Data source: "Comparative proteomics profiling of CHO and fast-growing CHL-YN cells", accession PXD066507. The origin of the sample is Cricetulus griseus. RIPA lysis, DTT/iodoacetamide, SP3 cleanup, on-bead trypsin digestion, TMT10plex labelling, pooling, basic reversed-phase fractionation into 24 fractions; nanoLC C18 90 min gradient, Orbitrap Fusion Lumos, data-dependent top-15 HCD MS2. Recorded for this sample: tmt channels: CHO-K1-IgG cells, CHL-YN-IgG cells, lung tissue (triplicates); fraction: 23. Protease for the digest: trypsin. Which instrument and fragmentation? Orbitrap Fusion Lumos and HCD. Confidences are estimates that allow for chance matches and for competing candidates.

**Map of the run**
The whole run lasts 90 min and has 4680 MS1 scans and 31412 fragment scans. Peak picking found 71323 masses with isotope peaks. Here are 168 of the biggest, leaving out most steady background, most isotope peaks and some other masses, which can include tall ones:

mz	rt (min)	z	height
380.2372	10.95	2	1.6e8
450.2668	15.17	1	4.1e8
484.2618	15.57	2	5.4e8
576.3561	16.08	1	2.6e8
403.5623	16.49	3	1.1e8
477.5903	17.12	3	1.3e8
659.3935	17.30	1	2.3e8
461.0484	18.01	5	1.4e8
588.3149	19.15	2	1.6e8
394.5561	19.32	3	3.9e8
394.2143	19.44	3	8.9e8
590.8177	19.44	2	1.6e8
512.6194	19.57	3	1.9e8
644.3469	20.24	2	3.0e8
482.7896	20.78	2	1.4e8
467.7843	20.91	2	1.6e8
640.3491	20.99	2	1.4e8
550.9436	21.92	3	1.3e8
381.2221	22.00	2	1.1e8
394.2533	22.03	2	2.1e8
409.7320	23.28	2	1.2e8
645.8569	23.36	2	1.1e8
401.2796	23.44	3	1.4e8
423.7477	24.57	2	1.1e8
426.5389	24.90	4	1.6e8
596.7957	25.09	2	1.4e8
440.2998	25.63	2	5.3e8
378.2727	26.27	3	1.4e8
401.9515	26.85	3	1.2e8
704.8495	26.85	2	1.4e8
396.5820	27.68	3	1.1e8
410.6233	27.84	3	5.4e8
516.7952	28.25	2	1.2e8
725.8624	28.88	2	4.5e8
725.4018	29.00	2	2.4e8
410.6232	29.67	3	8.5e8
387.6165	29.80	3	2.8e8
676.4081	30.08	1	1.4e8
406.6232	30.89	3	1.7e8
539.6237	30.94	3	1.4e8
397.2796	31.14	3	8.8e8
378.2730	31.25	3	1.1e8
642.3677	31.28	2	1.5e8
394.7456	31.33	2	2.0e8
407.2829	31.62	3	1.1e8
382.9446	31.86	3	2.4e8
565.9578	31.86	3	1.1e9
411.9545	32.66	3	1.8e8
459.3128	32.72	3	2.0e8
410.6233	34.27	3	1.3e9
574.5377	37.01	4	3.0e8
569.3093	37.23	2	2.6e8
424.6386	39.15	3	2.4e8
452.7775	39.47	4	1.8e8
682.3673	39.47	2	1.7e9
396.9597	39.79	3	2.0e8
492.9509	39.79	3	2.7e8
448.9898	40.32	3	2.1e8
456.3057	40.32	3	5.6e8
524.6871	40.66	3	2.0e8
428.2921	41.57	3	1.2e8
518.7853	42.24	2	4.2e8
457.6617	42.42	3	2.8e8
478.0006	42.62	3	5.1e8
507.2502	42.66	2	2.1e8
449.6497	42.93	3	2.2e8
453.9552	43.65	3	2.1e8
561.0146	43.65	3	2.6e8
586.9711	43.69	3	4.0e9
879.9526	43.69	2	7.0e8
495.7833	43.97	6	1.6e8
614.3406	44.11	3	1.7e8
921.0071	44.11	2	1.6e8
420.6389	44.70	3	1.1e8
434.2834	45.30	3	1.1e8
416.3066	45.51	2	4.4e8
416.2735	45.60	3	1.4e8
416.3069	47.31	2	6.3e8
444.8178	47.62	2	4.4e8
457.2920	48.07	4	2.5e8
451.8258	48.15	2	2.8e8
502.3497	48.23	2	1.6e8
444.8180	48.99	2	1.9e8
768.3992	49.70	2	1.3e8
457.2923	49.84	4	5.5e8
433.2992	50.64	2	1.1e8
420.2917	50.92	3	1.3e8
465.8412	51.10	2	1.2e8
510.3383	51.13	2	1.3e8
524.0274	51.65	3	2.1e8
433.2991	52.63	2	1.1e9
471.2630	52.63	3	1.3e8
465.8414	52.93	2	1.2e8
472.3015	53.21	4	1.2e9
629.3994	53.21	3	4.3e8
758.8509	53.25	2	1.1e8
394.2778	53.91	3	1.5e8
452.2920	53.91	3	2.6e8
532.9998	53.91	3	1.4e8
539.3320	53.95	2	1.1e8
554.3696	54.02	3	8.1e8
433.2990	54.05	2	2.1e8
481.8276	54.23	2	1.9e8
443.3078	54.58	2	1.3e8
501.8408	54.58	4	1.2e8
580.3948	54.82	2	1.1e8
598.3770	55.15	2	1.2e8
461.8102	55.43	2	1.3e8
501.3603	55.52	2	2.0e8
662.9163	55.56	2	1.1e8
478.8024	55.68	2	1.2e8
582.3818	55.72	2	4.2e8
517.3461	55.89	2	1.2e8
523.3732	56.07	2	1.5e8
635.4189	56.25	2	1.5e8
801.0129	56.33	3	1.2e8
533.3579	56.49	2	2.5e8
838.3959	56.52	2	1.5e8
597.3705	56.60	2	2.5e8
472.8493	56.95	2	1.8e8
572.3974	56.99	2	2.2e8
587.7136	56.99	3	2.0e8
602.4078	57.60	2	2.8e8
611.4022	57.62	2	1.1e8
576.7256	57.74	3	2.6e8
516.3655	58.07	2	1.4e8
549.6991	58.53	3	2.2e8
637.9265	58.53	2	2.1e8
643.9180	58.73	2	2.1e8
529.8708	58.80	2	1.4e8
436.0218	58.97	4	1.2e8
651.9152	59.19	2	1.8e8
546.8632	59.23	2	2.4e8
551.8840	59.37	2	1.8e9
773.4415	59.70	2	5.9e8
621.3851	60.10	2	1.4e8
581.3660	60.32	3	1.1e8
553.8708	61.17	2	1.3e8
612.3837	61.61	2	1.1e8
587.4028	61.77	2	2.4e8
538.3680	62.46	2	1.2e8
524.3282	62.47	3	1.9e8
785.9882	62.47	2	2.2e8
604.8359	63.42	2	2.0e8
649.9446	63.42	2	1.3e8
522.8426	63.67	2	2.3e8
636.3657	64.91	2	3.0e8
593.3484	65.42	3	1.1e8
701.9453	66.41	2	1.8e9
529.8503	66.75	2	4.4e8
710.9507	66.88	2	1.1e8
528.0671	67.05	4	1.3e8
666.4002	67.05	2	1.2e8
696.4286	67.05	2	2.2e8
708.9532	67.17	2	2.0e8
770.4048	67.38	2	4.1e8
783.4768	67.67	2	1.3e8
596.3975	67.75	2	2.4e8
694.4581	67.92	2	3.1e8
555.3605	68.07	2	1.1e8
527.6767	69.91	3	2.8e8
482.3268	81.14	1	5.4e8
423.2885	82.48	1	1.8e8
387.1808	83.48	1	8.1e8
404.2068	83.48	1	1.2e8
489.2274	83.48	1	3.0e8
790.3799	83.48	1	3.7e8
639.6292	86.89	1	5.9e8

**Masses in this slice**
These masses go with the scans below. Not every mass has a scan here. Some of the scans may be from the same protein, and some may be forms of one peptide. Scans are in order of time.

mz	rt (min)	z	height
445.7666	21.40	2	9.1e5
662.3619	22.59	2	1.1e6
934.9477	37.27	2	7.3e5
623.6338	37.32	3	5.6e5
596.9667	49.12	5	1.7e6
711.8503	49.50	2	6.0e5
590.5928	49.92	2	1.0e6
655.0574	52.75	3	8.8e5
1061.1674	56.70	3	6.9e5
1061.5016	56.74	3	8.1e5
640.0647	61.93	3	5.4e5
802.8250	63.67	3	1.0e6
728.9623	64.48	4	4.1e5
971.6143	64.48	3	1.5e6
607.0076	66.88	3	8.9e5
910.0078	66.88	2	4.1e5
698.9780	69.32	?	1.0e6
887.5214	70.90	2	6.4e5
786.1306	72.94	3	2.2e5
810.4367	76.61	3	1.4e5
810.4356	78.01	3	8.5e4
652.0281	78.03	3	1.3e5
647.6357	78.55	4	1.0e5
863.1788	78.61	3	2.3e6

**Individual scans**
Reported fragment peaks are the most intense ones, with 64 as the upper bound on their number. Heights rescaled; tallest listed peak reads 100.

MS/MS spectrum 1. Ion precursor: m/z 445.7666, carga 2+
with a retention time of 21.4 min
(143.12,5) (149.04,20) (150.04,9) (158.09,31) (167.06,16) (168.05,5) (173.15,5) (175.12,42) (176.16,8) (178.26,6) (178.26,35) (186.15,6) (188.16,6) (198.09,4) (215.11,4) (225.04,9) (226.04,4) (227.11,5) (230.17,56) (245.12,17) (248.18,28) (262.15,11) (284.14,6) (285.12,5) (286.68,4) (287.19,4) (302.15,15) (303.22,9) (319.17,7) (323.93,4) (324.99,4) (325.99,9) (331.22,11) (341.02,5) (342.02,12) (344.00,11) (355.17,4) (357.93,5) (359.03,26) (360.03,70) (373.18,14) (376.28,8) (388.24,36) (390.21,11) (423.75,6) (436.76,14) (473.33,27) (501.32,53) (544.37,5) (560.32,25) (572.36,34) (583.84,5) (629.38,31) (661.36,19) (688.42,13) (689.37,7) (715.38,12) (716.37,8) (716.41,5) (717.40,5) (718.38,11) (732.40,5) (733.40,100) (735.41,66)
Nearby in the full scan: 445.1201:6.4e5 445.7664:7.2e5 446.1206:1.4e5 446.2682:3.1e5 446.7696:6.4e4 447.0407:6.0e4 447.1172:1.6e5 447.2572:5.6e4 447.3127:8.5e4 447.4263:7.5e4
Fragment matches: 175.12 -> y1 +R, 262.15 -> y2 +S, 319.17 -> y3 +G, 390.21 -> y4 +A, 560.32 -> y6 +GI, 331.22 -> b1 +(tmt)-T, 388.24 -> b2 +G, 501.32 -> b3 +I, 572.36 -> b4 +A, 629.38 -> b5 +G, 716.41 -> b6 +S, 158.09 -> y1-NH3, 245.12 -> y2-NH3, 302.15 -> y3-NH3, 373.18 -> y4-NH3, 303.22 -> a1, 473.33 -> a3, 544.37 -> a4, 688.42 -> a6, 436.76 -> precursor-H2O(2+), 230.17 -> cleaved tag
ID: (tmt)-TGIAGSR
Chance of being right: 0.99
From: Beta-1-syntrophin (LOC113837496, A0A8C2QJP8)

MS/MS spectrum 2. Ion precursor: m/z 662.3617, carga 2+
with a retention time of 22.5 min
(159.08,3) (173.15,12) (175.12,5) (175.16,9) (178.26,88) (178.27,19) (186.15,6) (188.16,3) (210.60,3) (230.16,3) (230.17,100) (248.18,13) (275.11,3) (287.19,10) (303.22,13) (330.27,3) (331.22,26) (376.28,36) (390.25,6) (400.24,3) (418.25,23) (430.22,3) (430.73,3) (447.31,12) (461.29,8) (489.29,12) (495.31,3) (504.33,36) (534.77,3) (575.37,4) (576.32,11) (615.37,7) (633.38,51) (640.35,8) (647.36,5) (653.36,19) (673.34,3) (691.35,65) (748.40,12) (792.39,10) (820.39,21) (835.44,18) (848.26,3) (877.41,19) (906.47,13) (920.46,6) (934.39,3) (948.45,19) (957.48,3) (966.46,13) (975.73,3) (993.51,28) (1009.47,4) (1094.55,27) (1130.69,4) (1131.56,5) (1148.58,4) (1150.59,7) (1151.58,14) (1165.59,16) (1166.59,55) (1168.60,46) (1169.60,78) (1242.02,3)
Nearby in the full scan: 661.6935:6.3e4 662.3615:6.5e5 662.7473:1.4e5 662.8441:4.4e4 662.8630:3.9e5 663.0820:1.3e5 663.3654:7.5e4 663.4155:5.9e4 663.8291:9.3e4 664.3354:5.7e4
Fragment matches: 376.28 -> y1 +K(tmt), 447.31 -> y2 +A, 504.33 -> y3 +G, 633.38 -> y4 +E, 748.40 -> y5 +D, 835.44 -> y6 +S, 906.47 -> y7 +A, 993.51 -> y8 +S, 331.22 -> b1 +(tmt)-T, 418.25 -> b2 +S, 489.29 -> b3 +A, 576.32 -> b4 +S, 691.35 -> b5 +D, 820.39 -> b6 +E, 877.41 -> b7 +G, 948.45 -> b8 +A, 615.37 -> y4-H2O, 400.24 -> b2-H2O, 673.34 -> b5-H2O, 303.22 -> a1, 390.25 -> a2, 461.29 -> a3, 792.39 -> a6, 920.46 -> a8, 653.36 -> precursor-H2O(2+), 159.08 -> internal SA, 230.17 -> cleaved tag
ID: (tmt)-TSASDEGAK(tmt)
Chance of being right: 0.99
From: Sialidase-1 (Neu1, B8Y440)

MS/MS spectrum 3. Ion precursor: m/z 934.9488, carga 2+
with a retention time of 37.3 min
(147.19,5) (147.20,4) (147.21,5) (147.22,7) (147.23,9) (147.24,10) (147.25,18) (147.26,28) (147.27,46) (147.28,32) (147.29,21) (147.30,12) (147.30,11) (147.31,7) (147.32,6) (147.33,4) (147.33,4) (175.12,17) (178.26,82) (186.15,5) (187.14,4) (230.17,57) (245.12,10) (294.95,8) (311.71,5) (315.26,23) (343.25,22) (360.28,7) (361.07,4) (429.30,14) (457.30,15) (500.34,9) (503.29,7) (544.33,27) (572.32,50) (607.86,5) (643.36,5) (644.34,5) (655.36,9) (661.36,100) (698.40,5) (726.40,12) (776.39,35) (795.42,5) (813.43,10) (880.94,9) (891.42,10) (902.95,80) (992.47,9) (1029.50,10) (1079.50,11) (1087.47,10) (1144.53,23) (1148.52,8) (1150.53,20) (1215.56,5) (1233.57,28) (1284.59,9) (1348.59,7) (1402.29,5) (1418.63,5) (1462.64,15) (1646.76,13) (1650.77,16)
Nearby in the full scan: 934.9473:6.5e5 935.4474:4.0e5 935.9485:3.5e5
Fragment matches: 175.12 -> y1 +R, 503.29 -> y4 +LQS, 661.36 -> y6 +GT, 776.39 -> y7 +D, 891.42 -> y8 +D, 992.47 -> y9 +T, 1079.50 -> y10 +S, 1150.53 -> y11 +A, 343.25 -> b1 +(tmt)-L, 457.30 -> b2 +N, 572.32 -> b3 +D, 245.12 -> y2-NH3, 643.36 -> y6-H2O, 644.34 -> y6-NH3, 1233.57 -> y12-CH4SO, 1462.64 -> y14-CH4SO, 655.36 -> b4-CH4SO, 726.40 -> b5-CH4SO, 813.43 -> b6-CH4SO, 1029.50 -> b8-CH4SO, 1144.53 -> b9-CH4SO, 1348.59 -> b11-H2O, 315.26 -> a1, 429.30 -> a2, 544.33 -> a3, 902.95 -> precursor-CH4SO(2+), 230.17 -> cleaved tag
ID: (tmt)-LNDM(ox)ASTDDGTLQSR
Chance of being right: 0.99
From: Ran-binding protein 3 (Ranbp3, A0A8C2MWX0)

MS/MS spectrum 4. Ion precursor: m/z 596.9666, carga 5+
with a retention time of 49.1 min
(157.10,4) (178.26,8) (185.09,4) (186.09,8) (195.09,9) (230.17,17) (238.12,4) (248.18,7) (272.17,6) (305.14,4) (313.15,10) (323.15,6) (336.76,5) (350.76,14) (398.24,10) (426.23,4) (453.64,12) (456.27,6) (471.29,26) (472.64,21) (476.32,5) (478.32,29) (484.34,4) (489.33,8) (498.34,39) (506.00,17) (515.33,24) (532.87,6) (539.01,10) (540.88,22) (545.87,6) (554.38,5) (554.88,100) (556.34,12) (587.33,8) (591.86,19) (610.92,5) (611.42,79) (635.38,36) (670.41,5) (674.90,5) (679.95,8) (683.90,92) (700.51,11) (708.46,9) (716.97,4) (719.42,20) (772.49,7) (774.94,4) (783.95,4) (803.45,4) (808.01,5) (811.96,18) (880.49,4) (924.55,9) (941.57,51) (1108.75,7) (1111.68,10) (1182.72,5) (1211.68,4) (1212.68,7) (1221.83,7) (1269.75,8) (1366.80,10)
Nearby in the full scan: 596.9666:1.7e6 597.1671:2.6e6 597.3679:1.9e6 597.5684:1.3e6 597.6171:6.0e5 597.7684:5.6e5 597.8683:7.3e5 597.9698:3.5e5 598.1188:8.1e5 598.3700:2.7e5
Fragment matches: 272.17 -> y2 +PR, 941.57 -> y6, 471.29 -> y6(2+), 1111.68 -> y8 +GL, 556.34 -> y8(2+), 1182.72 -> y9 +A, 591.86 -> y9(2+), 1269.75 -> y10 +S, 635.38 -> y10(2+), 1366.80 -> y11 +P, 683.90 -> y11(2+), 456.27 -> y11(3+), 719.42 -> y12(2+) +A, 811.96 -> y14(2+) +GQ, 880.49 -> y15(2+) +H, 587.33 -> y15(3+), 700.51 -> b2 +(tmt)-LK(tmt), 350.76 -> b2(2+), 498.34 -> b5(2+) +PPT, 1108.75 -> b6 +L, 554.88 -> b6(2+), 1221.83 -> b7 +I, 611.42 -> b7(2+), 679.95 -> b8(2+) +H, 453.64 -> b8(3+), 708.46 -> b9(2+) +G, 472.64 -> b9(3+), 772.49 -> b10(2+) +Q, 515.33 -> b10(3+), 808.01 -> b11(2+) +A, 539.01 -> b11(3+), 924.55 -> y6-NH3, 674.90 -> y11-H2O(2+), 774.94 -> y13-NH3(2+), 803.45 -> y14-NH3(2+), 489.33 -> b5-H2O(2+), 545.87 -> b6-H2O(2+), 157.10 -> internal PS-CO, 185.09 -> internal PS, 186.09 -> internal GQ, 195.09 -> internal HG, 313.15 -> internal PSQ, 323.15 -> internal HGQ, 426.23 -> internal LPSQ, 670.41 -> internal PSQK(tmt), 230.17 -> cleaved tag
ID: (tmt)-LK(tmt)PPTLIHGQAPSAGLPSQK(tmt)PR
Chance of being right: 0.99
From: Ran-binding protein 3 (Ranbp3, A0A8C2MWX0)

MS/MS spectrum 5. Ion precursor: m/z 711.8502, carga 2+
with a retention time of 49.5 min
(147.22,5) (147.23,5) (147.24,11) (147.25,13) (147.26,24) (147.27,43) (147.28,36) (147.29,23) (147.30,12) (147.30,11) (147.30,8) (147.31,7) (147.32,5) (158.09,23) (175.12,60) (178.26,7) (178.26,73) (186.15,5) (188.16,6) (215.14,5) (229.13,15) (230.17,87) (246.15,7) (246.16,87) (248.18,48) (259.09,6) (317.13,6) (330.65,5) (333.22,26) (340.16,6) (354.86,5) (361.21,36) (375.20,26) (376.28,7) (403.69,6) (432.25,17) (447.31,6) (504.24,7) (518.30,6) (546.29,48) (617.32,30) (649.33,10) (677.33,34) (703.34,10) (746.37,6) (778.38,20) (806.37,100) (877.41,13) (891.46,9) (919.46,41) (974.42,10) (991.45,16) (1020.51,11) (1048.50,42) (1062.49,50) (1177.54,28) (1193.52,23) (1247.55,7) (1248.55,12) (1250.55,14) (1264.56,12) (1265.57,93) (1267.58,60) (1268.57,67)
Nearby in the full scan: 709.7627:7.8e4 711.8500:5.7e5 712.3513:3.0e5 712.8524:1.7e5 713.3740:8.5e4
Fragment matches: 175.12 -> y1 +R, 246.16 -> y2 +A, 375.20 -> y3 +E, 504.24 -> y4 +E, 617.32 -> y5 +L, 746.37 -> y6 +E, 877.41 -> y7 +M, 991.45 -> y8 +N, 1062.49 -> y9 +A, 361.21 -> b1 +(tmt)-M, 432.25 -> b2 +A, 546.29 -> b3 +N, 677.33 -> b4 +M, 806.37 -> b5 +E, 919.46 -> b6 +L, 1048.50 -> b7 +E, 1177.54 -> b8 +E, 158.09 -> y1-NH3, 229.13 -> y2-NH3, 974.42 -> y8-NH3, 333.22 -> a1, 518.30 -> a3, 649.33 -> a4, 778.38 -> a5, 891.46 -> a6, 1020.51 -> a7, 703.34 -> precursor-NH3(2+), 259.09 -> internal EE, 317.13 -> internal ANM, 230.17 -> cleaved tag
ID: (tmt)-MANMELEEAR
Chance of being right: 0.99
From: Poly [ADP-ribose] polymerase (Parp14, A0A9J7FTT6)

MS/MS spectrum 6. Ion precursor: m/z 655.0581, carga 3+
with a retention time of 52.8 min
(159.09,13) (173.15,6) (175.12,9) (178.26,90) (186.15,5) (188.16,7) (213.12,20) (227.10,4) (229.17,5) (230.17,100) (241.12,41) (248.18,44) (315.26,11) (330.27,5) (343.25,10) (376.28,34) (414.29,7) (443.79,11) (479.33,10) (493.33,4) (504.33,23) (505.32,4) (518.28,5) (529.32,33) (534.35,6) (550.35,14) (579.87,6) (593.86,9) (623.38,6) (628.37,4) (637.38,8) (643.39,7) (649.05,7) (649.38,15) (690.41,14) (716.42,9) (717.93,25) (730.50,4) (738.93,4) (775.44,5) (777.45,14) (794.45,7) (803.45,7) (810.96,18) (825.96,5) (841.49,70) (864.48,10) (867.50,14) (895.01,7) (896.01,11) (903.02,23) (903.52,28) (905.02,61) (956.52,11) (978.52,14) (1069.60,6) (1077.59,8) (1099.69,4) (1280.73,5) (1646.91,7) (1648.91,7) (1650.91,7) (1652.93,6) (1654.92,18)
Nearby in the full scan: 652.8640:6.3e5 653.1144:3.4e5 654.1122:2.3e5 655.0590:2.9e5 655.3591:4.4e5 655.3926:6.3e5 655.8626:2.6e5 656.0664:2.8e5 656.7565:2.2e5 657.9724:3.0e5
Fragment matches: 376.28 -> y1 +K(tmt), 504.33 -> y2 +Q, 690.41 -> y3 +W, 777.45 -> y4 +S, 864.48 -> y5 +S, 978.52 -> y6 +N, 1077.59 -> y7 +V, 717.93 -> y8(2+) +K(tmt), 775.44 -> y9(2+) +D, 810.96 -> y10(2+) +A, 343.25 -> b1 +(tmt)-L, 414.29 -> b2 +A, 529.32 -> b3 +D, 443.79 -> b4(2+) +K(tmt), 493.33 -> b5(2+) +V, 1099.69 -> b6 +N, 550.35 -> b6(2+), 593.86 -> b7(2+) +S, 637.38 -> b8(2+) +S, 794.45 -> b10(2+) +WQ, 628.37 -> b8-H2O(2+), 315.26 -> a1, 649.05 -> precursor-H2O(3+), 649.38 -> precursor-NH3(3+), 159.09 -> W immonium, 230.17 -> cleaved tag
ID: (tmt)-LADK(tmt)VNSSWQK(tmt)
Chance of being right: 0.99
From: Pyridoxal phosphate homeostasis protein (PROSC, A0A8C2MKE9)

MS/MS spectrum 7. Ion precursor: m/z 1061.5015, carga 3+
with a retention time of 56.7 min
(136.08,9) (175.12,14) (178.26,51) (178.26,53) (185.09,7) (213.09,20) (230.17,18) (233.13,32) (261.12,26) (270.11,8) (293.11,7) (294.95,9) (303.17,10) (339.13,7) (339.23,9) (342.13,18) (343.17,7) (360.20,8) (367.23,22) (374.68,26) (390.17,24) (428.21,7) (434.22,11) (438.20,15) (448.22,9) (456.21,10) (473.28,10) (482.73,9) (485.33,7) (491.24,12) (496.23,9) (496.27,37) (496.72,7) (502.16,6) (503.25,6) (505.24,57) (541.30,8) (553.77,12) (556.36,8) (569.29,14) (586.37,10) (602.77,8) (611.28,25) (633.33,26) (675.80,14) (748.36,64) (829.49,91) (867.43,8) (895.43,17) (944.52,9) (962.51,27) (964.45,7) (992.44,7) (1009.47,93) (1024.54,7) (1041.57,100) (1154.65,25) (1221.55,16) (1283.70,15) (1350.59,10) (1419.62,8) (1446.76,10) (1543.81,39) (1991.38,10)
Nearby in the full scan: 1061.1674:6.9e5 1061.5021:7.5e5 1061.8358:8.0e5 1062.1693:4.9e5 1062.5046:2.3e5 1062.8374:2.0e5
Fragment matches: 175.12 -> y1 +R, 360.20 -> y3 +NA, 473.28 -> y4 +I, 586.37 -> y5 +I, 829.49 -> y8 +GSV, 944.52 -> y9 +D, 1041.57 -> y10 +P, 1154.65 -> y11 +L, 1283.70 -> y12 +E, 1446.76 -> y13 +Y, 1543.81 -> y14 +P, 367.23 -> b1 +(tmt)-H, 496.27 -> b2 +E, 633.33 -> b3 +H, 748.36 -> b4 +D, 374.68 -> b4(2+), 895.43 -> b5 +F, 448.22 -> b5(2+), 1009.47 -> b6 +N, 505.24 -> b6(2+), 553.77 -> b7(2+) +P, 1221.55 -> b8 +D, 611.28 -> b8(2+), 1350.59 -> b9 +E, 675.80 -> b9(2+), 343.17 -> y3-NH3, 1024.54 -> y10-NH3, 992.44 -> b6-NH3, 496.23 -> b6-H2O(2+), 496.72 -> b6-NH3(2+), 602.77 -> b8-NH3(2+), 339.23 -> a1, 867.43 -> a5, 185.09 -> internal PD-CO, 213.09 -> internal PD, 233.13 -> internal PY-CO, 261.12 -> internal PY, 270.11 -> internal PDG, 293.11 -> internal YE, 342.13 -> internal PDE, 390.17 -> internal PYE, 456.21 -> internal PDGSV, 502.16 -> internal PDEC(cam), 503.25 -> internal PYEL, 569.29 -> internal PDGSVI, 136.08 -> Y immonium, 230.17 -> cleaved tag
ID: (tmt)-HEHDFNPDEC(cam)QPYELPDGSVIINAR isolated at M+1
Chance of being right: 0.99
From: Sialidase-1 (Neu1, B8Y440)

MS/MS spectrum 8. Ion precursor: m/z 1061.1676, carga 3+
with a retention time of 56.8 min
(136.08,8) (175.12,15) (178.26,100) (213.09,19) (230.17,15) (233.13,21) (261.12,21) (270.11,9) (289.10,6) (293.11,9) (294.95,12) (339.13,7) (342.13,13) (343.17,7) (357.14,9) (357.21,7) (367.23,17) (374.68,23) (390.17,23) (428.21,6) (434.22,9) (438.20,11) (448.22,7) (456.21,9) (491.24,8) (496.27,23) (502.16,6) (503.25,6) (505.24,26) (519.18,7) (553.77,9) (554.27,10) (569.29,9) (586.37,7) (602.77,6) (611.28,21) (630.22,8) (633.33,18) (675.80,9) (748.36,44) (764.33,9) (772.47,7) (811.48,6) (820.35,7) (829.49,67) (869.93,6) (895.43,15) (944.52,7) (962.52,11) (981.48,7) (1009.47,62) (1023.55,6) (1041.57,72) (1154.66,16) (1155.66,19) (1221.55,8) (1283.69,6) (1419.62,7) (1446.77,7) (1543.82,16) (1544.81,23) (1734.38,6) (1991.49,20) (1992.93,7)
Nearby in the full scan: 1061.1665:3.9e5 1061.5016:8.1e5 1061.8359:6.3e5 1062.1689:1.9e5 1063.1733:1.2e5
Fragment matches: 175.12 -> y1 +R, 586.37 -> y5, 772.47 -> y7 +SV, 829.49 -> y8 +G, 944.52 -> y9 +D, 1041.57 -> y10 +P, 1154.66 -> y11 +L, 1283.69 -> y12 +E, 1446.77 -> y13 +Y, 1543.82 -> y14 +P, 367.23 -> b1 +(tmt)-H, 496.27 -> b2 +E, 633.33 -> b3 +H, 748.36 -> b4 +D, 374.68 -> b4(2+), 895.43 -> b5 +F, 448.22 -> b5(2+), 1009.47 -> b6 +N, 505.24 -> b6(2+), 553.77 -> b7(2+) +P, 1221.55 -> b8 +D, 611.28 -> b8(2+), 675.80 -> b9(2+) +E, 343.17 -> y3-NH3, 811.48 -> y8-H2O, 1023.55 -> y10-H2O, 981.48 -> a6, 213.09 -> internal PD, 233.13 -> internal PY-CO, 261.12 -> internal PY, 270.11 -> internal PDG, 289.10 -> internal C(cam)Q, 293.11 -> internal YE, 342.13 -> internal PDE, 357.14 -> internal PDGS, 357.21 -> internal GSVI, 390.17 -> internal PYE, 456.21 -> internal PDGSV, 502.16 -> internal PDEC(cam), 503.25 -> internal PYEL, 569.29 -> internal PDGSVI, 630.22 -> internal PDEC(cam)Q, 136.08 -> Y immonium, 230.17 -> cleaved tag, 554.27 -> b7(2+) isotope, 1155.66 -> y11 isotope, 1544.81 -> y14 isotope
ID: (tmt)-HEHDFNPDEC(cam)QPYELPDGSVIINAR
Chance of being right: 0.99
From: Sialidase-1 (Neu1, B8Y440)

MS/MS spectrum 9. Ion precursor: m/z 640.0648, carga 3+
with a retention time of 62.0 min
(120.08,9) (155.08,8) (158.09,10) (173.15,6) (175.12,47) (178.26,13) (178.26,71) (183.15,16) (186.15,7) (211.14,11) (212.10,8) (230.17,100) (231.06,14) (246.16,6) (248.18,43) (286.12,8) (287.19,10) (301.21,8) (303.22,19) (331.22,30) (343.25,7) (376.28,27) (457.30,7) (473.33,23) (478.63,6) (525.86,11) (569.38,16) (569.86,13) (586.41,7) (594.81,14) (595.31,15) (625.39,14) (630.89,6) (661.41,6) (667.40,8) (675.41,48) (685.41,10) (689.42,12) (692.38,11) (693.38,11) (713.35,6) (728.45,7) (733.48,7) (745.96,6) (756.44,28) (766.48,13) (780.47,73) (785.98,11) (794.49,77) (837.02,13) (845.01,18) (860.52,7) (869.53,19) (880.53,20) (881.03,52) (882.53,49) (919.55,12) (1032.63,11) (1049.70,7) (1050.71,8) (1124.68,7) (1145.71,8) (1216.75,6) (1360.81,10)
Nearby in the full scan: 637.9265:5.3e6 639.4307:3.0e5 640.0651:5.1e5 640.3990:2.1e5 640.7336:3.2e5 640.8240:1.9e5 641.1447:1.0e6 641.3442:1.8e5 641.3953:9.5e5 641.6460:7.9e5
Fragment matches: 175.12 -> y1 +R, 246.16 -> y2 +A, 569.38 -> y5 +PIL, 780.47 -> y7 +PN, 689.42 -> y13(2+), 745.96 -> y14(2+) +L, 794.49 -> y15(2+) +P, 331.22 -> b1 +(tmt)-T, 685.41 -> b5, 756.44 -> b6 +A, 869.53 -> b7 +L, 569.86 -> b9(2+) +LR, 675.41 -> b11(2+) +PN, 837.02 -> b14(2+) +PIL, 158.09 -> y1-NH3, 919.55 -> y8-NH3, 1032.63 -> y9-NH3, 1145.71 -> y10-NH3, 1216.75 -> y11-NH3, 1360.81 -> y13-NH3, 785.98 -> y15-NH3(2+), 667.40 -> b5-H2O, 303.22 -> a1, 728.45 -> a6, 183.15 -> internal PL-CO, 211.14 -> internal PL, 212.10 -> internal PN, 230.17 -> cleaved tag
ID: (tmt)-TPLGSALLRPNPILAR
Chance of being right: 0.99
From: NF-kappa-B inhibitor beta isoform X2 (Nfkbib, A0A3L7H7N2)

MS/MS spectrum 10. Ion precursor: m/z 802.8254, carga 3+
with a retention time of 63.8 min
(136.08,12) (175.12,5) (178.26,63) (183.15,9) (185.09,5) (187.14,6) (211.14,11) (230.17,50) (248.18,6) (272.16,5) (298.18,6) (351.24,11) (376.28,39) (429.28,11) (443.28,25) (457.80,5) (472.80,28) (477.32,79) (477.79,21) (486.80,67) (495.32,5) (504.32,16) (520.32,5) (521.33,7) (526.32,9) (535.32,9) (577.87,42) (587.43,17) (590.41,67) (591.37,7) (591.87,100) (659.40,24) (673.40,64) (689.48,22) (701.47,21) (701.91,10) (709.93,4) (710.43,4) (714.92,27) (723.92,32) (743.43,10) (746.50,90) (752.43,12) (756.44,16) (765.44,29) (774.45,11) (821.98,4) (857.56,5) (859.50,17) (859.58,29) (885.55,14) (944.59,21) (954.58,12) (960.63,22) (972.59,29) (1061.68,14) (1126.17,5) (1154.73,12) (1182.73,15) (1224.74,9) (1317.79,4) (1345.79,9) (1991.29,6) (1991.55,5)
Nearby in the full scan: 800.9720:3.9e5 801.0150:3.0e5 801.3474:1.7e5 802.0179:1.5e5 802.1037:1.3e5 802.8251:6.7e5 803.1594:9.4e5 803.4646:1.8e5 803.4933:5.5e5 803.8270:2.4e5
Fragment matches: 376.28 -> y1 +K(tmt), 477.32 -> y2 +T, 590.41 -> y3 +I, 689.48 -> y4 +V, 746.50 -> y5 +G, 859.58 -> y6 +L, 960.63 -> y7 +T, 1061.68 -> y8 +T, 1224.74 -> y9 +Y, 587.43 -> b1 +(tmt)-K(tmt), 701.47 -> b2 +N, 351.24 -> b2(2+), 885.55 -> b4 +PS, 443.28 -> b4(2+), 972.59 -> b5 +S, 486.80 -> b5(2+), 535.32 -> b6(2+) +P, 1182.73 -> b7 +L, 591.87 -> b7(2+), 1345.79 -> b8 +Y, 673.40 -> b8(2+), 723.92 -> b9(2+) +T, 774.45 -> b10(2+) +T, 859.50 -> b12(2+) +LG, 954.58 -> b5-H2O, 477.79 -> b5-H2O(2+), 526.32 -> b6-H2O(2+), 714.92 -> b9-H2O(2+), 765.44 -> b10-H2O(2+), 821.98 -> b11-H2O(2+), 857.56 -> a4, 944.59 -> a5, 1154.73 -> a7, 1317.79 -> a8, 183.15 -> internal PL-CO, 185.09 -> internal PS, 211.14 -> internal PL, 272.16 -> internal TLG, 298.18 -> internal SPL, 136.08 -> Y immonium, 230.17 -> cleaved tag
ID: (tmt)-K(tmt)NPSSPLYTTLGVITK(tmt)
Chance of being right: 0.99
From: Ribosome biogenesis protein NSA2 homolog (Nsa2, A0A3L7I5Q8)

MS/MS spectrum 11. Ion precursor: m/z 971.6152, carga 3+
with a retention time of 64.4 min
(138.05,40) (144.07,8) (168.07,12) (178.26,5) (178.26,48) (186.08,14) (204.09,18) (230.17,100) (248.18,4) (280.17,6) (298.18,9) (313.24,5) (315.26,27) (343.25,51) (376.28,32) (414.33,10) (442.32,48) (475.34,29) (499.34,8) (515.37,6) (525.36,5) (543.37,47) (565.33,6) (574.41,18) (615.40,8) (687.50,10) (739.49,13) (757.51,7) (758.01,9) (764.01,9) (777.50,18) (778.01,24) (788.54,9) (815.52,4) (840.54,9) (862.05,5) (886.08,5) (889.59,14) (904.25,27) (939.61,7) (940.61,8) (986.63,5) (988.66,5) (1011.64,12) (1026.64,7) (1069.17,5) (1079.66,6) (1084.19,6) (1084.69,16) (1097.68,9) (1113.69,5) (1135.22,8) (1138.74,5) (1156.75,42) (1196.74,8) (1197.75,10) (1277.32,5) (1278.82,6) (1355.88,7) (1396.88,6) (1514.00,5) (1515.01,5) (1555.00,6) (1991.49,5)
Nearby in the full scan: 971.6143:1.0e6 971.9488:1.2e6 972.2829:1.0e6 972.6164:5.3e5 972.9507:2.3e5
Fragment matches: nothing assigned
ID: no peptide assigned

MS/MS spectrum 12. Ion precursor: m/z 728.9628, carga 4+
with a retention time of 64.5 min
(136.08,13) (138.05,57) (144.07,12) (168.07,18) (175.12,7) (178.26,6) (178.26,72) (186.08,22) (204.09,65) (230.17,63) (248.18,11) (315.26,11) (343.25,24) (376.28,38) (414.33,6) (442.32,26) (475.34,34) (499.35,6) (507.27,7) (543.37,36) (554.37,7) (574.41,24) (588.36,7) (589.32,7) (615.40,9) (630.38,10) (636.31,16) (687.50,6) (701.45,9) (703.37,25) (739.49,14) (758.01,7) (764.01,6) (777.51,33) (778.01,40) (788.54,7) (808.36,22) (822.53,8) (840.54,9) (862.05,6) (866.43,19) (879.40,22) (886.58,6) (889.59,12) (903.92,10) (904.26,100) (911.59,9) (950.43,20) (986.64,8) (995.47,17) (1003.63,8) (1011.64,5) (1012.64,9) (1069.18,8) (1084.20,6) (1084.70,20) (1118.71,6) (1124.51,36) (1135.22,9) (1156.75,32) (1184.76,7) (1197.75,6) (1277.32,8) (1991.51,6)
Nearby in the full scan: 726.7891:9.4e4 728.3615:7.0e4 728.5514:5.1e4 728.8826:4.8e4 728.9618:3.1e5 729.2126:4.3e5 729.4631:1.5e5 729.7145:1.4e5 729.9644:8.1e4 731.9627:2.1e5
Fragment matches: 376.28 -> y1 +K(tmt), 475.34 -> y2 +V, 574.41 -> y3 +V, 687.50 -> y4 +L, 788.54 -> y5 +T, 889.59 -> y6 +T, 1156.75 -> y9 +PAV, 1084.20 -> y17(2+), 343.25 -> b1 +(tmt)-L, 442.32 -> b2 +V, 543.37 -> b3 +T, 739.49 -> b5 +PV, 840.54 -> b6 +T, 777.51 -> b11(2+), 822.53 -> b6-H2O, 315.26 -> a1, 414.33 -> a2, 138.05 -> HexNAc fragment oxonium, 144.07 -> HexNAc fragment oxonium, 168.07 -> HexNAc-2H2O oxonium, 186.08 -> HexNAc-H2O oxonium, 204.09 -> HexNAc oxonium, 903.92 -> Y0(3+), 615.40 -> internal SAVK(tmt), 230.17 -> cleaved tag, 778.01 -> b11(2+) isotope
ID: (tmt)-LVTPVTVSAVK(tmt)PAVTTLVVK(tmt) plus O-linked sugar of composition HexNAc1 (+203.079 Da), site not determined
Chance of being right: 0.90
From: Host cell factor 1 (H671_xg20129, A0A061HY31)

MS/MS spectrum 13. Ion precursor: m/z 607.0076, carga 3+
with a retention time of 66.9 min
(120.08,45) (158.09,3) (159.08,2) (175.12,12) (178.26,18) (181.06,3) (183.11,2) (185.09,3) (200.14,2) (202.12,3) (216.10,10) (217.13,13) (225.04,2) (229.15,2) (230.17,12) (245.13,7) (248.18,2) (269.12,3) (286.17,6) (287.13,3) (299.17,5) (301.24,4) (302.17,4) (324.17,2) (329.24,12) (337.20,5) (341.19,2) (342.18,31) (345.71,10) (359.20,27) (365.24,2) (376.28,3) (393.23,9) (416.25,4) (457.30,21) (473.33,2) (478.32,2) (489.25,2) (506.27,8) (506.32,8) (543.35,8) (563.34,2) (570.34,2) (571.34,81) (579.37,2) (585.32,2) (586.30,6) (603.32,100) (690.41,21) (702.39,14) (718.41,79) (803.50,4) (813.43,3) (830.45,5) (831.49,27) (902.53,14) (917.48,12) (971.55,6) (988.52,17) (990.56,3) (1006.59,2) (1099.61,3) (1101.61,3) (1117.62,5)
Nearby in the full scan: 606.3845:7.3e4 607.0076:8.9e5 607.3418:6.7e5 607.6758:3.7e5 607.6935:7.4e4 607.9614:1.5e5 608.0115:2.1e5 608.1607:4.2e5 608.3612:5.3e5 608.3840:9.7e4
Fragment matches: 175.12 -> y1 +R, 359.20 -> y3 +PS, 506.27 -> y4 +F, 603.32 -> y5 +P, 302.17 -> y5(2+), 702.39 -> y6 +V, 830.45 -> y7 +Q, 917.48 -> y8 +S, 988.52 -> y9 +A, 1101.61 -> y10 +L, 329.24 -> b1 +(tmt)-V, 457.30 -> b2 +Q, 571.34 -> b3 +N, 718.41 -> b4 +F, 831.49 -> b5 +L, 902.53 -> b6 +A, 1117.62 -> b8 +SQ, 158.09 -> y1-NH3, 245.13 -> y2-NH3, 341.19 -> y3-H2O, 342.18 -> y3-NH3, 489.25 -> y4-NH3, 585.32 -> y5-H2O, 586.30 -> y5-NH3, 813.43 -> y7-NH3, 971.55 -> b7-H2O, 1099.61 -> b8-H2O, 301.24 -> a1, 543.35 -> a3, 690.41 -> a4, 803.50 -> a5, 159.08 -> internal AS, 185.09 -> internal PS, 216.10 -> internal SQ, 269.12 -> internal ASQ-H2O, 287.13 -> internal ASQ, 120.08 -> F immonium, 230.17 -> cleaved tag
ID: (tmt)-VQNFLASQVPFPSR
Chance of being right: 0.99
From: 3-hydroxyacyl-CoA dehydrogenase type-2 (Hsd17b10, G3H7U0)

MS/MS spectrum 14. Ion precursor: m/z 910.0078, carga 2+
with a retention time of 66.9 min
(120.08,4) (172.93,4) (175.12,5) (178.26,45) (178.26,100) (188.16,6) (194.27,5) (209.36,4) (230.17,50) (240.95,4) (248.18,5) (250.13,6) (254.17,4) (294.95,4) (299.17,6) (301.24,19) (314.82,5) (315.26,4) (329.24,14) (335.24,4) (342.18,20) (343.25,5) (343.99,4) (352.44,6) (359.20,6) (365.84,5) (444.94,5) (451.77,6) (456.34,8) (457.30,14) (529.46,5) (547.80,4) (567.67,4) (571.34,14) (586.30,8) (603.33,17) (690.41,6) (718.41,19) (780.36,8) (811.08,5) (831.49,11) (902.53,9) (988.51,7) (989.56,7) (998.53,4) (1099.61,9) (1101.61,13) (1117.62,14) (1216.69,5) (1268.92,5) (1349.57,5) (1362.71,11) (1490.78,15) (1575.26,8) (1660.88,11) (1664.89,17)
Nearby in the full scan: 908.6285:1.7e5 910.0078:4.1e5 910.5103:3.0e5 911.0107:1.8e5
The same neutral mass as scan 13, in a different charge state and at about the same time. Shared peaks include that scan's b5, b6, b8, y1, y3, y5, y9 and y10.
Fragment matches: 175.12 -> y1 +R, 359.20 -> y3 +PS, 603.33 -> y5 +PF, 988.51 -> y9, 1101.61 -> y10 +L, 1362.71 -> y12 +NF, 1490.78 -> y13 +Q, 329.24 -> b1 +(tmt)-V, 457.30 -> b2 +Q, 571.34 -> b3 +N, 718.41 -> b4 +F, 831.49 -> b5 +L, 902.53 -> b6 +A, 989.56 -> b7 +S, 1117.62 -> b8 +Q, 1216.69 -> b9 +V, 342.18 -> y3-NH3, 586.30 -> y5-NH3, 1099.61 -> b8-H2O, 301.24 -> a1, 690.41 -> a4, 120.08 -> F immonium, 230.17 -> cleaved tag
ID: (tmt)-VQNFLASQVPFPSR
Chance of being right: 0.99
From: 3-hydroxyacyl-CoA dehydrogenase type-2 (Hsd17b10, G3H7U0)

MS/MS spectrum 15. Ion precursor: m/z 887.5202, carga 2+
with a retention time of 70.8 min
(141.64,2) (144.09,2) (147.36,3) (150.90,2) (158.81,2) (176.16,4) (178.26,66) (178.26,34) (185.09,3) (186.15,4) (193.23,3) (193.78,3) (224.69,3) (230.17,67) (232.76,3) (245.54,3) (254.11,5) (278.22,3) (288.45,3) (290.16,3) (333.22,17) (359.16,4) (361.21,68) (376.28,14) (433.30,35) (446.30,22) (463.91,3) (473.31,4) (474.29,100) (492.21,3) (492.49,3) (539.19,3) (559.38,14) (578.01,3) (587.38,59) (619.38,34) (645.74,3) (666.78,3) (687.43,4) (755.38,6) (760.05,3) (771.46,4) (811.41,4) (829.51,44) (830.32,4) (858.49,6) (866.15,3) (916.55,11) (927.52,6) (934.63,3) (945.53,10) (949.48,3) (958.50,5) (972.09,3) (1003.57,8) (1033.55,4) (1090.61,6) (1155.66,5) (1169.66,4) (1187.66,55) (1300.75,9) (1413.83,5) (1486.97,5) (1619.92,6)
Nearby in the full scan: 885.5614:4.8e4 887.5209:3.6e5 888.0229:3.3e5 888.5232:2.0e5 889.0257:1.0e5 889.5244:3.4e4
Fragment matches: 376.28 -> y1 +K(tmt), 433.30 -> y2 +G, 619.38 -> y3 +W, 829.51 -> y5 +PL, 916.55 -> y6 +S, 1003.57 -> y7 +S, 1090.61 -> y8 +S, 1187.66 -> y9 +P, 1300.75 -> y10 +L, 1413.83 -> y11 +L, 361.21 -> b1 +(tmt)-M, 474.29 -> b2 +L, 587.38 -> b3 +L, 771.46 -> b5 +PS, 858.49 -> b6 +S, 945.53 -> b7 +S, 1155.66 -> b9 +PL, 1169.66 -> y9-H2O, 927.52 -> b7-H2O, 333.22 -> a1, 446.30 -> a2, 559.38 -> a3, 185.09 -> internal PS, 359.16 -> internal PSSS, 230.17 -> cleaved tag
ID: (tmt)-MLLPSSSPLWGK(tmt)
Chance of being right: 0.99
From: NOC2 like nucleolar associated transcriptional repressor (Noc2l, G3IJ36)

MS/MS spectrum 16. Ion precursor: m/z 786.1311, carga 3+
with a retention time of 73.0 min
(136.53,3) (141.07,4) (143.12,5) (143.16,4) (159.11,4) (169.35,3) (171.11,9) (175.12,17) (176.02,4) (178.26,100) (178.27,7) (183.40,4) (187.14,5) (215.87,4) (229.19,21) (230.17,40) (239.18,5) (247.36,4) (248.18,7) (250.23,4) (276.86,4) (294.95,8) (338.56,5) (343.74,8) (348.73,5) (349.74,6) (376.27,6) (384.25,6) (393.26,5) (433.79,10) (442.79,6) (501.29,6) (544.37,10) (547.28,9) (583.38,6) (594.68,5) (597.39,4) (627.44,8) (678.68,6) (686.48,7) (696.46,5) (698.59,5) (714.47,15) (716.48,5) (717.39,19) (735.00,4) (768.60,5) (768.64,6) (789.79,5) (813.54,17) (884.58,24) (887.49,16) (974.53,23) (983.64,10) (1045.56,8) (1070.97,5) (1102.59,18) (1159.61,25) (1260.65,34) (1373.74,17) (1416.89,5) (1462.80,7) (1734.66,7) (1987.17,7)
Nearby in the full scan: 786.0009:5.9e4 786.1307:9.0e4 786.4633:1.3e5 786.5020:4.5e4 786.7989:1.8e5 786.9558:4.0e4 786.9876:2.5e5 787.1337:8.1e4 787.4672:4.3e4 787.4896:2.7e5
Fragment matches: 175.12 -> y1 +R, 547.28 -> y5, 717.39 -> y7 +GL, 887.49 -> y9 +GL, 974.53 -> y10 +S, 1045.56 -> y11 +A, 1102.59 -> y12 +G, 1159.61 -> y13 +G, 1260.65 -> y14 +T, 1373.74 -> y15 +I, 544.37 -> b3 +SVK(tmt), 714.47 -> b5 +GL, 813.54 -> b6 +V, 884.58 -> b7 +A, 442.79 -> b7(2+), 983.64 -> b8 +V, 583.38 -> b4-H2O, 696.46 -> b5-H2O, 348.73 -> b5-H2O(2+), 433.79 -> b7-H2O(2+), 159.11 -> a2, 686.48 -> a5, 143.12 -> internal GL-CO, 171.11 -> internal GL, 627.44 -> internal VK(tmt)GL, 230.17 -> cleaved tag
ID: SVK(tmt)GLVAVITGGASGLGLATAER
Chance of being right: 0.99
From: 3-hydroxyacyl-CoA dehydrogenase type-2 (Hsd17b10, G3H7U0)

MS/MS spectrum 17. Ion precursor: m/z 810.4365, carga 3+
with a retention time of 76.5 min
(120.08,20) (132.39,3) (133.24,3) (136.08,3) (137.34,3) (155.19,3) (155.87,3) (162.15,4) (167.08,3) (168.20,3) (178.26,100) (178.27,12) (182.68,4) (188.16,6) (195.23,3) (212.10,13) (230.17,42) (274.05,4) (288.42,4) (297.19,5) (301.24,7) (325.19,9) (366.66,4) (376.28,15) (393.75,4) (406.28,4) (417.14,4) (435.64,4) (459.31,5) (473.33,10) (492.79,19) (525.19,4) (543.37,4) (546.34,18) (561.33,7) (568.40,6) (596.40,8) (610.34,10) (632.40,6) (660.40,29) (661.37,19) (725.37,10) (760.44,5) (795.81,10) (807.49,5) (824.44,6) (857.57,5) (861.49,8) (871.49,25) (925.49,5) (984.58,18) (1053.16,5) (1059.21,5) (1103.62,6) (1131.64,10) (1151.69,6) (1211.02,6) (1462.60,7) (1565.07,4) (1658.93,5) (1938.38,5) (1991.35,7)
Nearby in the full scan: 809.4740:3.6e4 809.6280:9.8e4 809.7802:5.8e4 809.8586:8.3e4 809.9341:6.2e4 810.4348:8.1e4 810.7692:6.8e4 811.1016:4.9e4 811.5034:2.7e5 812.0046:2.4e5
Fragment matches: 376.28 -> y1 +K(tmt), 610.34 -> y3 +SM(ox), 725.37 -> y4 +D, 824.44 -> y5 +V, 925.49 -> y6 +T, 561.33 -> b3 +(tmt)-LM(ox)A, 660.40 -> b4 +V, 871.49 -> b6 +PN, 984.58 -> b7 +L, 1131.64 -> b8 +F, 459.31 -> y2-CH4SO, 546.34 -> y3-CH4SO, 661.37 -> y4-CH4SO, 760.44 -> y5-CH4SO, 861.49 -> y6-CH4SO, 1103.62 -> y8-CH4SO, 596.40 -> b4-CH4SO, 807.49 -> b6-CH4SO, 632.40 -> a4, 325.19 -> internal PNL, 120.08 -> F immonium, 230.17 -> cleaved tag
ID: (tmt)-LM(ox)AVPNLFMLETVDSM(ox)K(tmt)
Chance of being right: 0.99
From: Pyridoxal phosphate homeostasis protein (PROSC, A0A8C2MKE9)

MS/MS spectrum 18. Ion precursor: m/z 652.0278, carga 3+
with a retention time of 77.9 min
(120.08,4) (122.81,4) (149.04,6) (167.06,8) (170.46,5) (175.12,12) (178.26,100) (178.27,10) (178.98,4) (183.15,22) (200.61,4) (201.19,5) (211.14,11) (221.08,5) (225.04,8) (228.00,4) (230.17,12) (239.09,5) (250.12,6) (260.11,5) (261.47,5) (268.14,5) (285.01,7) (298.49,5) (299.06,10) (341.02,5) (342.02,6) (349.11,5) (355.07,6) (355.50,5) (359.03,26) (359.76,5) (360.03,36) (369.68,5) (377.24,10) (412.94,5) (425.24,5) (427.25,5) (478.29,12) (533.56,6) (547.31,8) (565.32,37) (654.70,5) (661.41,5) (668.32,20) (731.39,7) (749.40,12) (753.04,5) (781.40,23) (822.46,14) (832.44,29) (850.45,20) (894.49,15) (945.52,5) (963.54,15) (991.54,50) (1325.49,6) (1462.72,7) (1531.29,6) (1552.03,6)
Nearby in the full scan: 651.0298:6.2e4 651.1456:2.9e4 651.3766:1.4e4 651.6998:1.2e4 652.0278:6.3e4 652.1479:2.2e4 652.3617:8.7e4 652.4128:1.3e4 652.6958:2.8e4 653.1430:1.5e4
Fragment matches: 175.12 -> y1 +R, 668.32 -> y5, 781.40 -> y6 +I, 894.49 -> y7 +L, 991.54 -> y8 +P, 377.24 -> b1 +(tmt)-F, 478.29 -> b2 +T, 565.32 -> b3 +S, 749.40 -> b5 +PS, 850.45 -> b6 +T, 963.54 -> b7 +L, 547.31 -> b3-H2O, 731.39 -> b5-H2O, 832.44 -> b6-H2O, 945.52 -> b7-H2O, 822.46 -> a6, 120.08 -> F immonium, 230.17 -> cleaved tag
ID: (tmt)-FTSPSTLPLISFMQR
Chance of being right: 0.99
From: NOC2 like nucleolar associated transcriptional repressor (Noc2l, G3IJ36)

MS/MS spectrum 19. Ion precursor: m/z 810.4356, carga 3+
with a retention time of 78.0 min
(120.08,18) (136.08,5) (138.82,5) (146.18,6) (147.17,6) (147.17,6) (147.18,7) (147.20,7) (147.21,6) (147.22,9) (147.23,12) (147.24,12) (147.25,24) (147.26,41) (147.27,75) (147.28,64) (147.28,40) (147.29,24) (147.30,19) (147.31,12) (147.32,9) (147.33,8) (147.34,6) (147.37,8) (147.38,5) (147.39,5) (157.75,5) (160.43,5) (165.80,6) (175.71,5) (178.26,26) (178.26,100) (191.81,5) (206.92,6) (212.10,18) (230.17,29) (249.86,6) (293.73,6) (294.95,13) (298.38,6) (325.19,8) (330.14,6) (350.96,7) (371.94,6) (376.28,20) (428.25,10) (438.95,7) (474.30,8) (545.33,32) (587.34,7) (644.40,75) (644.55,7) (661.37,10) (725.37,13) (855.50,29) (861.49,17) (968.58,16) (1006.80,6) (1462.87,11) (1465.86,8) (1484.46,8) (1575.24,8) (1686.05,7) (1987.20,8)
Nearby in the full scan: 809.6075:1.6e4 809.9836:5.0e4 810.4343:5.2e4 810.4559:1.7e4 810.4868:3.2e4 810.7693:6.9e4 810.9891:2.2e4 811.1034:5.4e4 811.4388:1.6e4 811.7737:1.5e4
Fragment matches: 376.28 -> y1 +K(tmt), 725.37 -> y4 +DSM(ox), 474.30 -> b2 +(tmt)-LM, 545.33 -> b3 +A, 644.40 -> b4 +V, 855.50 -> b6 +PN, 968.58 -> b7 +L, 661.37 -> y4-CH4SO, 861.49 -> y6-CH4SO, 325.19 -> internal PNL, 120.08 -> F immonium, 230.17 -> cleaved tag
ID: (tmt)-LMAVPNLFM(ox)LETVDSM(ox)K(tmt)
Chance of being right: 0.90
From: Pyridoxal phosphate homeostasis protein (PROSC, A0A8C2MKE9)

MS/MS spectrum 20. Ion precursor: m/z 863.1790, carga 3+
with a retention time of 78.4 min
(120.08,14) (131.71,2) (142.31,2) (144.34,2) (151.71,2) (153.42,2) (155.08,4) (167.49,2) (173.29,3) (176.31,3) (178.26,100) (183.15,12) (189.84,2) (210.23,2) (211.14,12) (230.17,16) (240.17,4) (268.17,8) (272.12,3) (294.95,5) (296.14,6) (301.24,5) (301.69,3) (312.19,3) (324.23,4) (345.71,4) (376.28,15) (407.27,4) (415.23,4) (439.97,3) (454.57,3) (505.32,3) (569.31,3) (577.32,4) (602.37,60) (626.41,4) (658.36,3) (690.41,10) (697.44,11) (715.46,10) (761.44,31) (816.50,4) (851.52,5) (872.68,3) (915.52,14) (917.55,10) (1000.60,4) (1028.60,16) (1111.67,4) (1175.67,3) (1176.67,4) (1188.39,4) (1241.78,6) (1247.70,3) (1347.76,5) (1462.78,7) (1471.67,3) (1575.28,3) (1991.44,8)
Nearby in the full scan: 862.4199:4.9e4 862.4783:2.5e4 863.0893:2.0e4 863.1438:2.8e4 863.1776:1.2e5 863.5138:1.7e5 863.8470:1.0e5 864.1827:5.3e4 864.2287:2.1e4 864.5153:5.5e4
Fragment matches: 376.28 -> y1 +K(tmt), 505.32 -> y2 +E, 602.37 -> y3 +P, 301.69 -> y3(2+), 715.46 -> y4 +L, 816.50 -> y5 +T, 917.55 -> y6 +T, 577.32 -> b3 +(tmt)-VM(ox)T, 690.41 -> b4 +I, 761.44 -> b5 +A, 915.52 -> b7 +PG, 1028.60 -> b8 +L, 1175.67 -> b9 +F, 1347.76 -> b11 +AT, 697.44 -> y4-H2O, 626.41 -> b4-CH4SO, 851.52 -> b7-CH4SO, 1111.67 -> b9-CH4SO, 301.24 -> a1, 1000.60 -> a8, 155.08 -> internal PG, 183.15 -> internal PL-CO, 211.14 -> internal PL, 268.17 -> internal PGL, 312.19 -> internal TPL, 324.23 -> internal PLL, 415.23 -> internal PGLF, 120.08 -> F immonium, 230.17 -> cleaved tag, 1176.67 -> b9 isotope
ID: (tmt)-VM(ox)TIAPGLFATPLLTTLPEK(tmt)
Chance of being right: 0.99
From: 3-hydroxyacyl-CoA dehydrogenase type-2 (Hsd17b10, G3H7U0)

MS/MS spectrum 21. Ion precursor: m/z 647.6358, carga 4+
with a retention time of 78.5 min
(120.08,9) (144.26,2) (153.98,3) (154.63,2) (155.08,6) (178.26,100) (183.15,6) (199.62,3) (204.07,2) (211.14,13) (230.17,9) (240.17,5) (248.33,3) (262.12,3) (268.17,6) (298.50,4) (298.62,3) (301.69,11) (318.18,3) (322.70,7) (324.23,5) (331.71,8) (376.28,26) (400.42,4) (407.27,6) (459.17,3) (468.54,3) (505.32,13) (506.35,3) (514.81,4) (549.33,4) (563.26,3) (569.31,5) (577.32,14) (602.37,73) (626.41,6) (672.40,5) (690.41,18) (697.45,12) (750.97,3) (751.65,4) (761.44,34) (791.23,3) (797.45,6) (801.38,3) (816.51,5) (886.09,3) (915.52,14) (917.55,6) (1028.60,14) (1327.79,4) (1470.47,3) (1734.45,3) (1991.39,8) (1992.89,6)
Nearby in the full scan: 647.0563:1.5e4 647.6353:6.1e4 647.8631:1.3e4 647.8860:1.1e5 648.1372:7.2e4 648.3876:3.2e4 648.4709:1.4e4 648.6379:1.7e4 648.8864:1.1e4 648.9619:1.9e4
Same neutral mass as scan 20, at another charge and at about the same time. Shared peaks include scan 20's b7, b8, y1, y2, y3, y3(2+), y5 and y6.
Fragment matches: 376.28 -> y1 +K(tmt), 505.32 -> y2 +E, 602.37 -> y3 +P, 301.69 -> y3(2+), 816.51 -> y5 +TL, 917.55 -> y6 +T, 577.32 -> b3 +(tmt)-VM(ox)T, 690.41 -> b4 +I, 761.44 -> b5 +A, 915.52 -> b7 +PG, 1028.60 -> b8 +L, 697.45 -> y4-H2O, 626.41 -> b4-CH4SO, 672.40 -> b4-H2O, 549.33 -> a3, 155.08 -> internal PG, 183.15 -> internal PL-CO, 211.14 -> internal PL, 268.17 -> internal PGL, 318.18 -> internal GLF, 324.23 -> internal PLL, 120.08 -> F immonium, 230.17 -> cleaved tag
ID: (tmt)-VM(ox)TIAPGLFATPLLTTLPEK(tmt)
Chance of being right: 0.99
From: 3-hydroxyacyl-CoA dehydrogenase type-2 (Hsd17b10, G3H7U0)

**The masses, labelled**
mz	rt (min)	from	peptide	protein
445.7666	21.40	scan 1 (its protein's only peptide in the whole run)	(tmt)-TGIAGSR	Beta-1-syntrophin (A0A8C2QJP8) (rests on one peptide)
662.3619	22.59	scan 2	(tmt)-TSASDEGAK(tmt)	Neu1
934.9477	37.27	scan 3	(tmt)-LNDM(ox)ASTDDGTLQSR	Ranbp3
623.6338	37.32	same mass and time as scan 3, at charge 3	(tmt)-LNDM(ox)ASTDDGTLQSR	Ranbp3
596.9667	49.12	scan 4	(tmt)-LK(tmt)PPTLIHGQAPSAGLPSQK(tmt)PR	Ranbp3
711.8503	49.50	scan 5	(tmt)-MANMELEEAR	Parp14
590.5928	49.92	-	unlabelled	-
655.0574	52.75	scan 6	(tmt)-LADK(tmt)VNSSWQK(tmt)	PROSC
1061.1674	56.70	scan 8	(tmt)-HEHDFNPDEC(cam)QPYELPDGSVIINAR	Neu1
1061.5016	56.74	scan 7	(tmt)-HEHDFNPDEC(cam)QPYELPDGSVIINAR isolated at M+1	Neu1
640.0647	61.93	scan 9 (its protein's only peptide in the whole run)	(tmt)-TPLGSALLRPNPILAR	Nfkbib (rests on one peptide)
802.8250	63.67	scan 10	(tmt)-K(tmt)NPSSPLYTTLGVITK(tmt)	Nsa2
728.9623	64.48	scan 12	(tmt)-LVTPVTVSAVK(tmt)PAVTTLVVK(tmt), carrying O-linked sugar of composition HexNAc1 (+203.079 Da) at an undetermined site	Host cell factor 1 (A0A061HY31)
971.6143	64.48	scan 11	unlabelled	-
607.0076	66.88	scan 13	(tmt)-VQNFLASQVPFPSR	Hsd17b10
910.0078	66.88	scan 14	(tmt)-VQNFLASQVPFPSR	Hsd17b10
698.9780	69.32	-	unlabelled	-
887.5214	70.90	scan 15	(tmt)-MLLPSSSPLWGK(tmt)	Noc2l
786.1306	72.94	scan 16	SVK(tmt)GLVAVITGGASGLGLATAER	Hsd17b10
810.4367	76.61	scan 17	(tmt)-LM(ox)AVPNLFMLETVDSM(ox)K(tmt)	PROSC
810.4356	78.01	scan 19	(tmt)-LMAVPNLFM(ox)LETVDSM(ox)K(tmt)	PROSC
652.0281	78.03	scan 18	(tmt)-FTSPSTLPLISFMQR	Noc2l
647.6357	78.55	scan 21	(tmt)-VM(ox)TIAPGLFATPLLTTLPEK(tmt)	Hsd17b10
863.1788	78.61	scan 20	(tmt)-VM(ox)TIAPGLFATPLLTTLPEK(tmt)	Hsd17b10

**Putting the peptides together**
- Scans 2, 7 and 8: 2 peptides of Sialidase-1 (Neu1, B8Y440). These scans cover residues 94-102 and 251-275 of its 410 residues.
- Scans 3 and 4: 2 peptides of Ran-binding protein 3 (Ranbp3, A0A8C2MWX0). These scans cover residues 138-159 and 419-433 of its 558 residues.
- Scans 6, 17 and 19: 2 peptides of Pyridoxal phosphate homeostasis protein (PROSC, A0A8C2MKE9). These scans cover residues 136-163 of its 306 residues.
- Scans 13, 14, 16, 20 and 21: 3 peptides of 3-hydroxyacyl-CoA dehydrogenase type-2 (Hsd17b10, G3H7U0). These scans cover residues 7-29 and 193-226 of its 261 residues.
- Scans 15 and 18: 2 peptides of NOC2 like nucleolar associated transcriptional repressor (Noc2l, G3IJ36). These scans cover residues 235-246 and 347-361 of its 748 residues.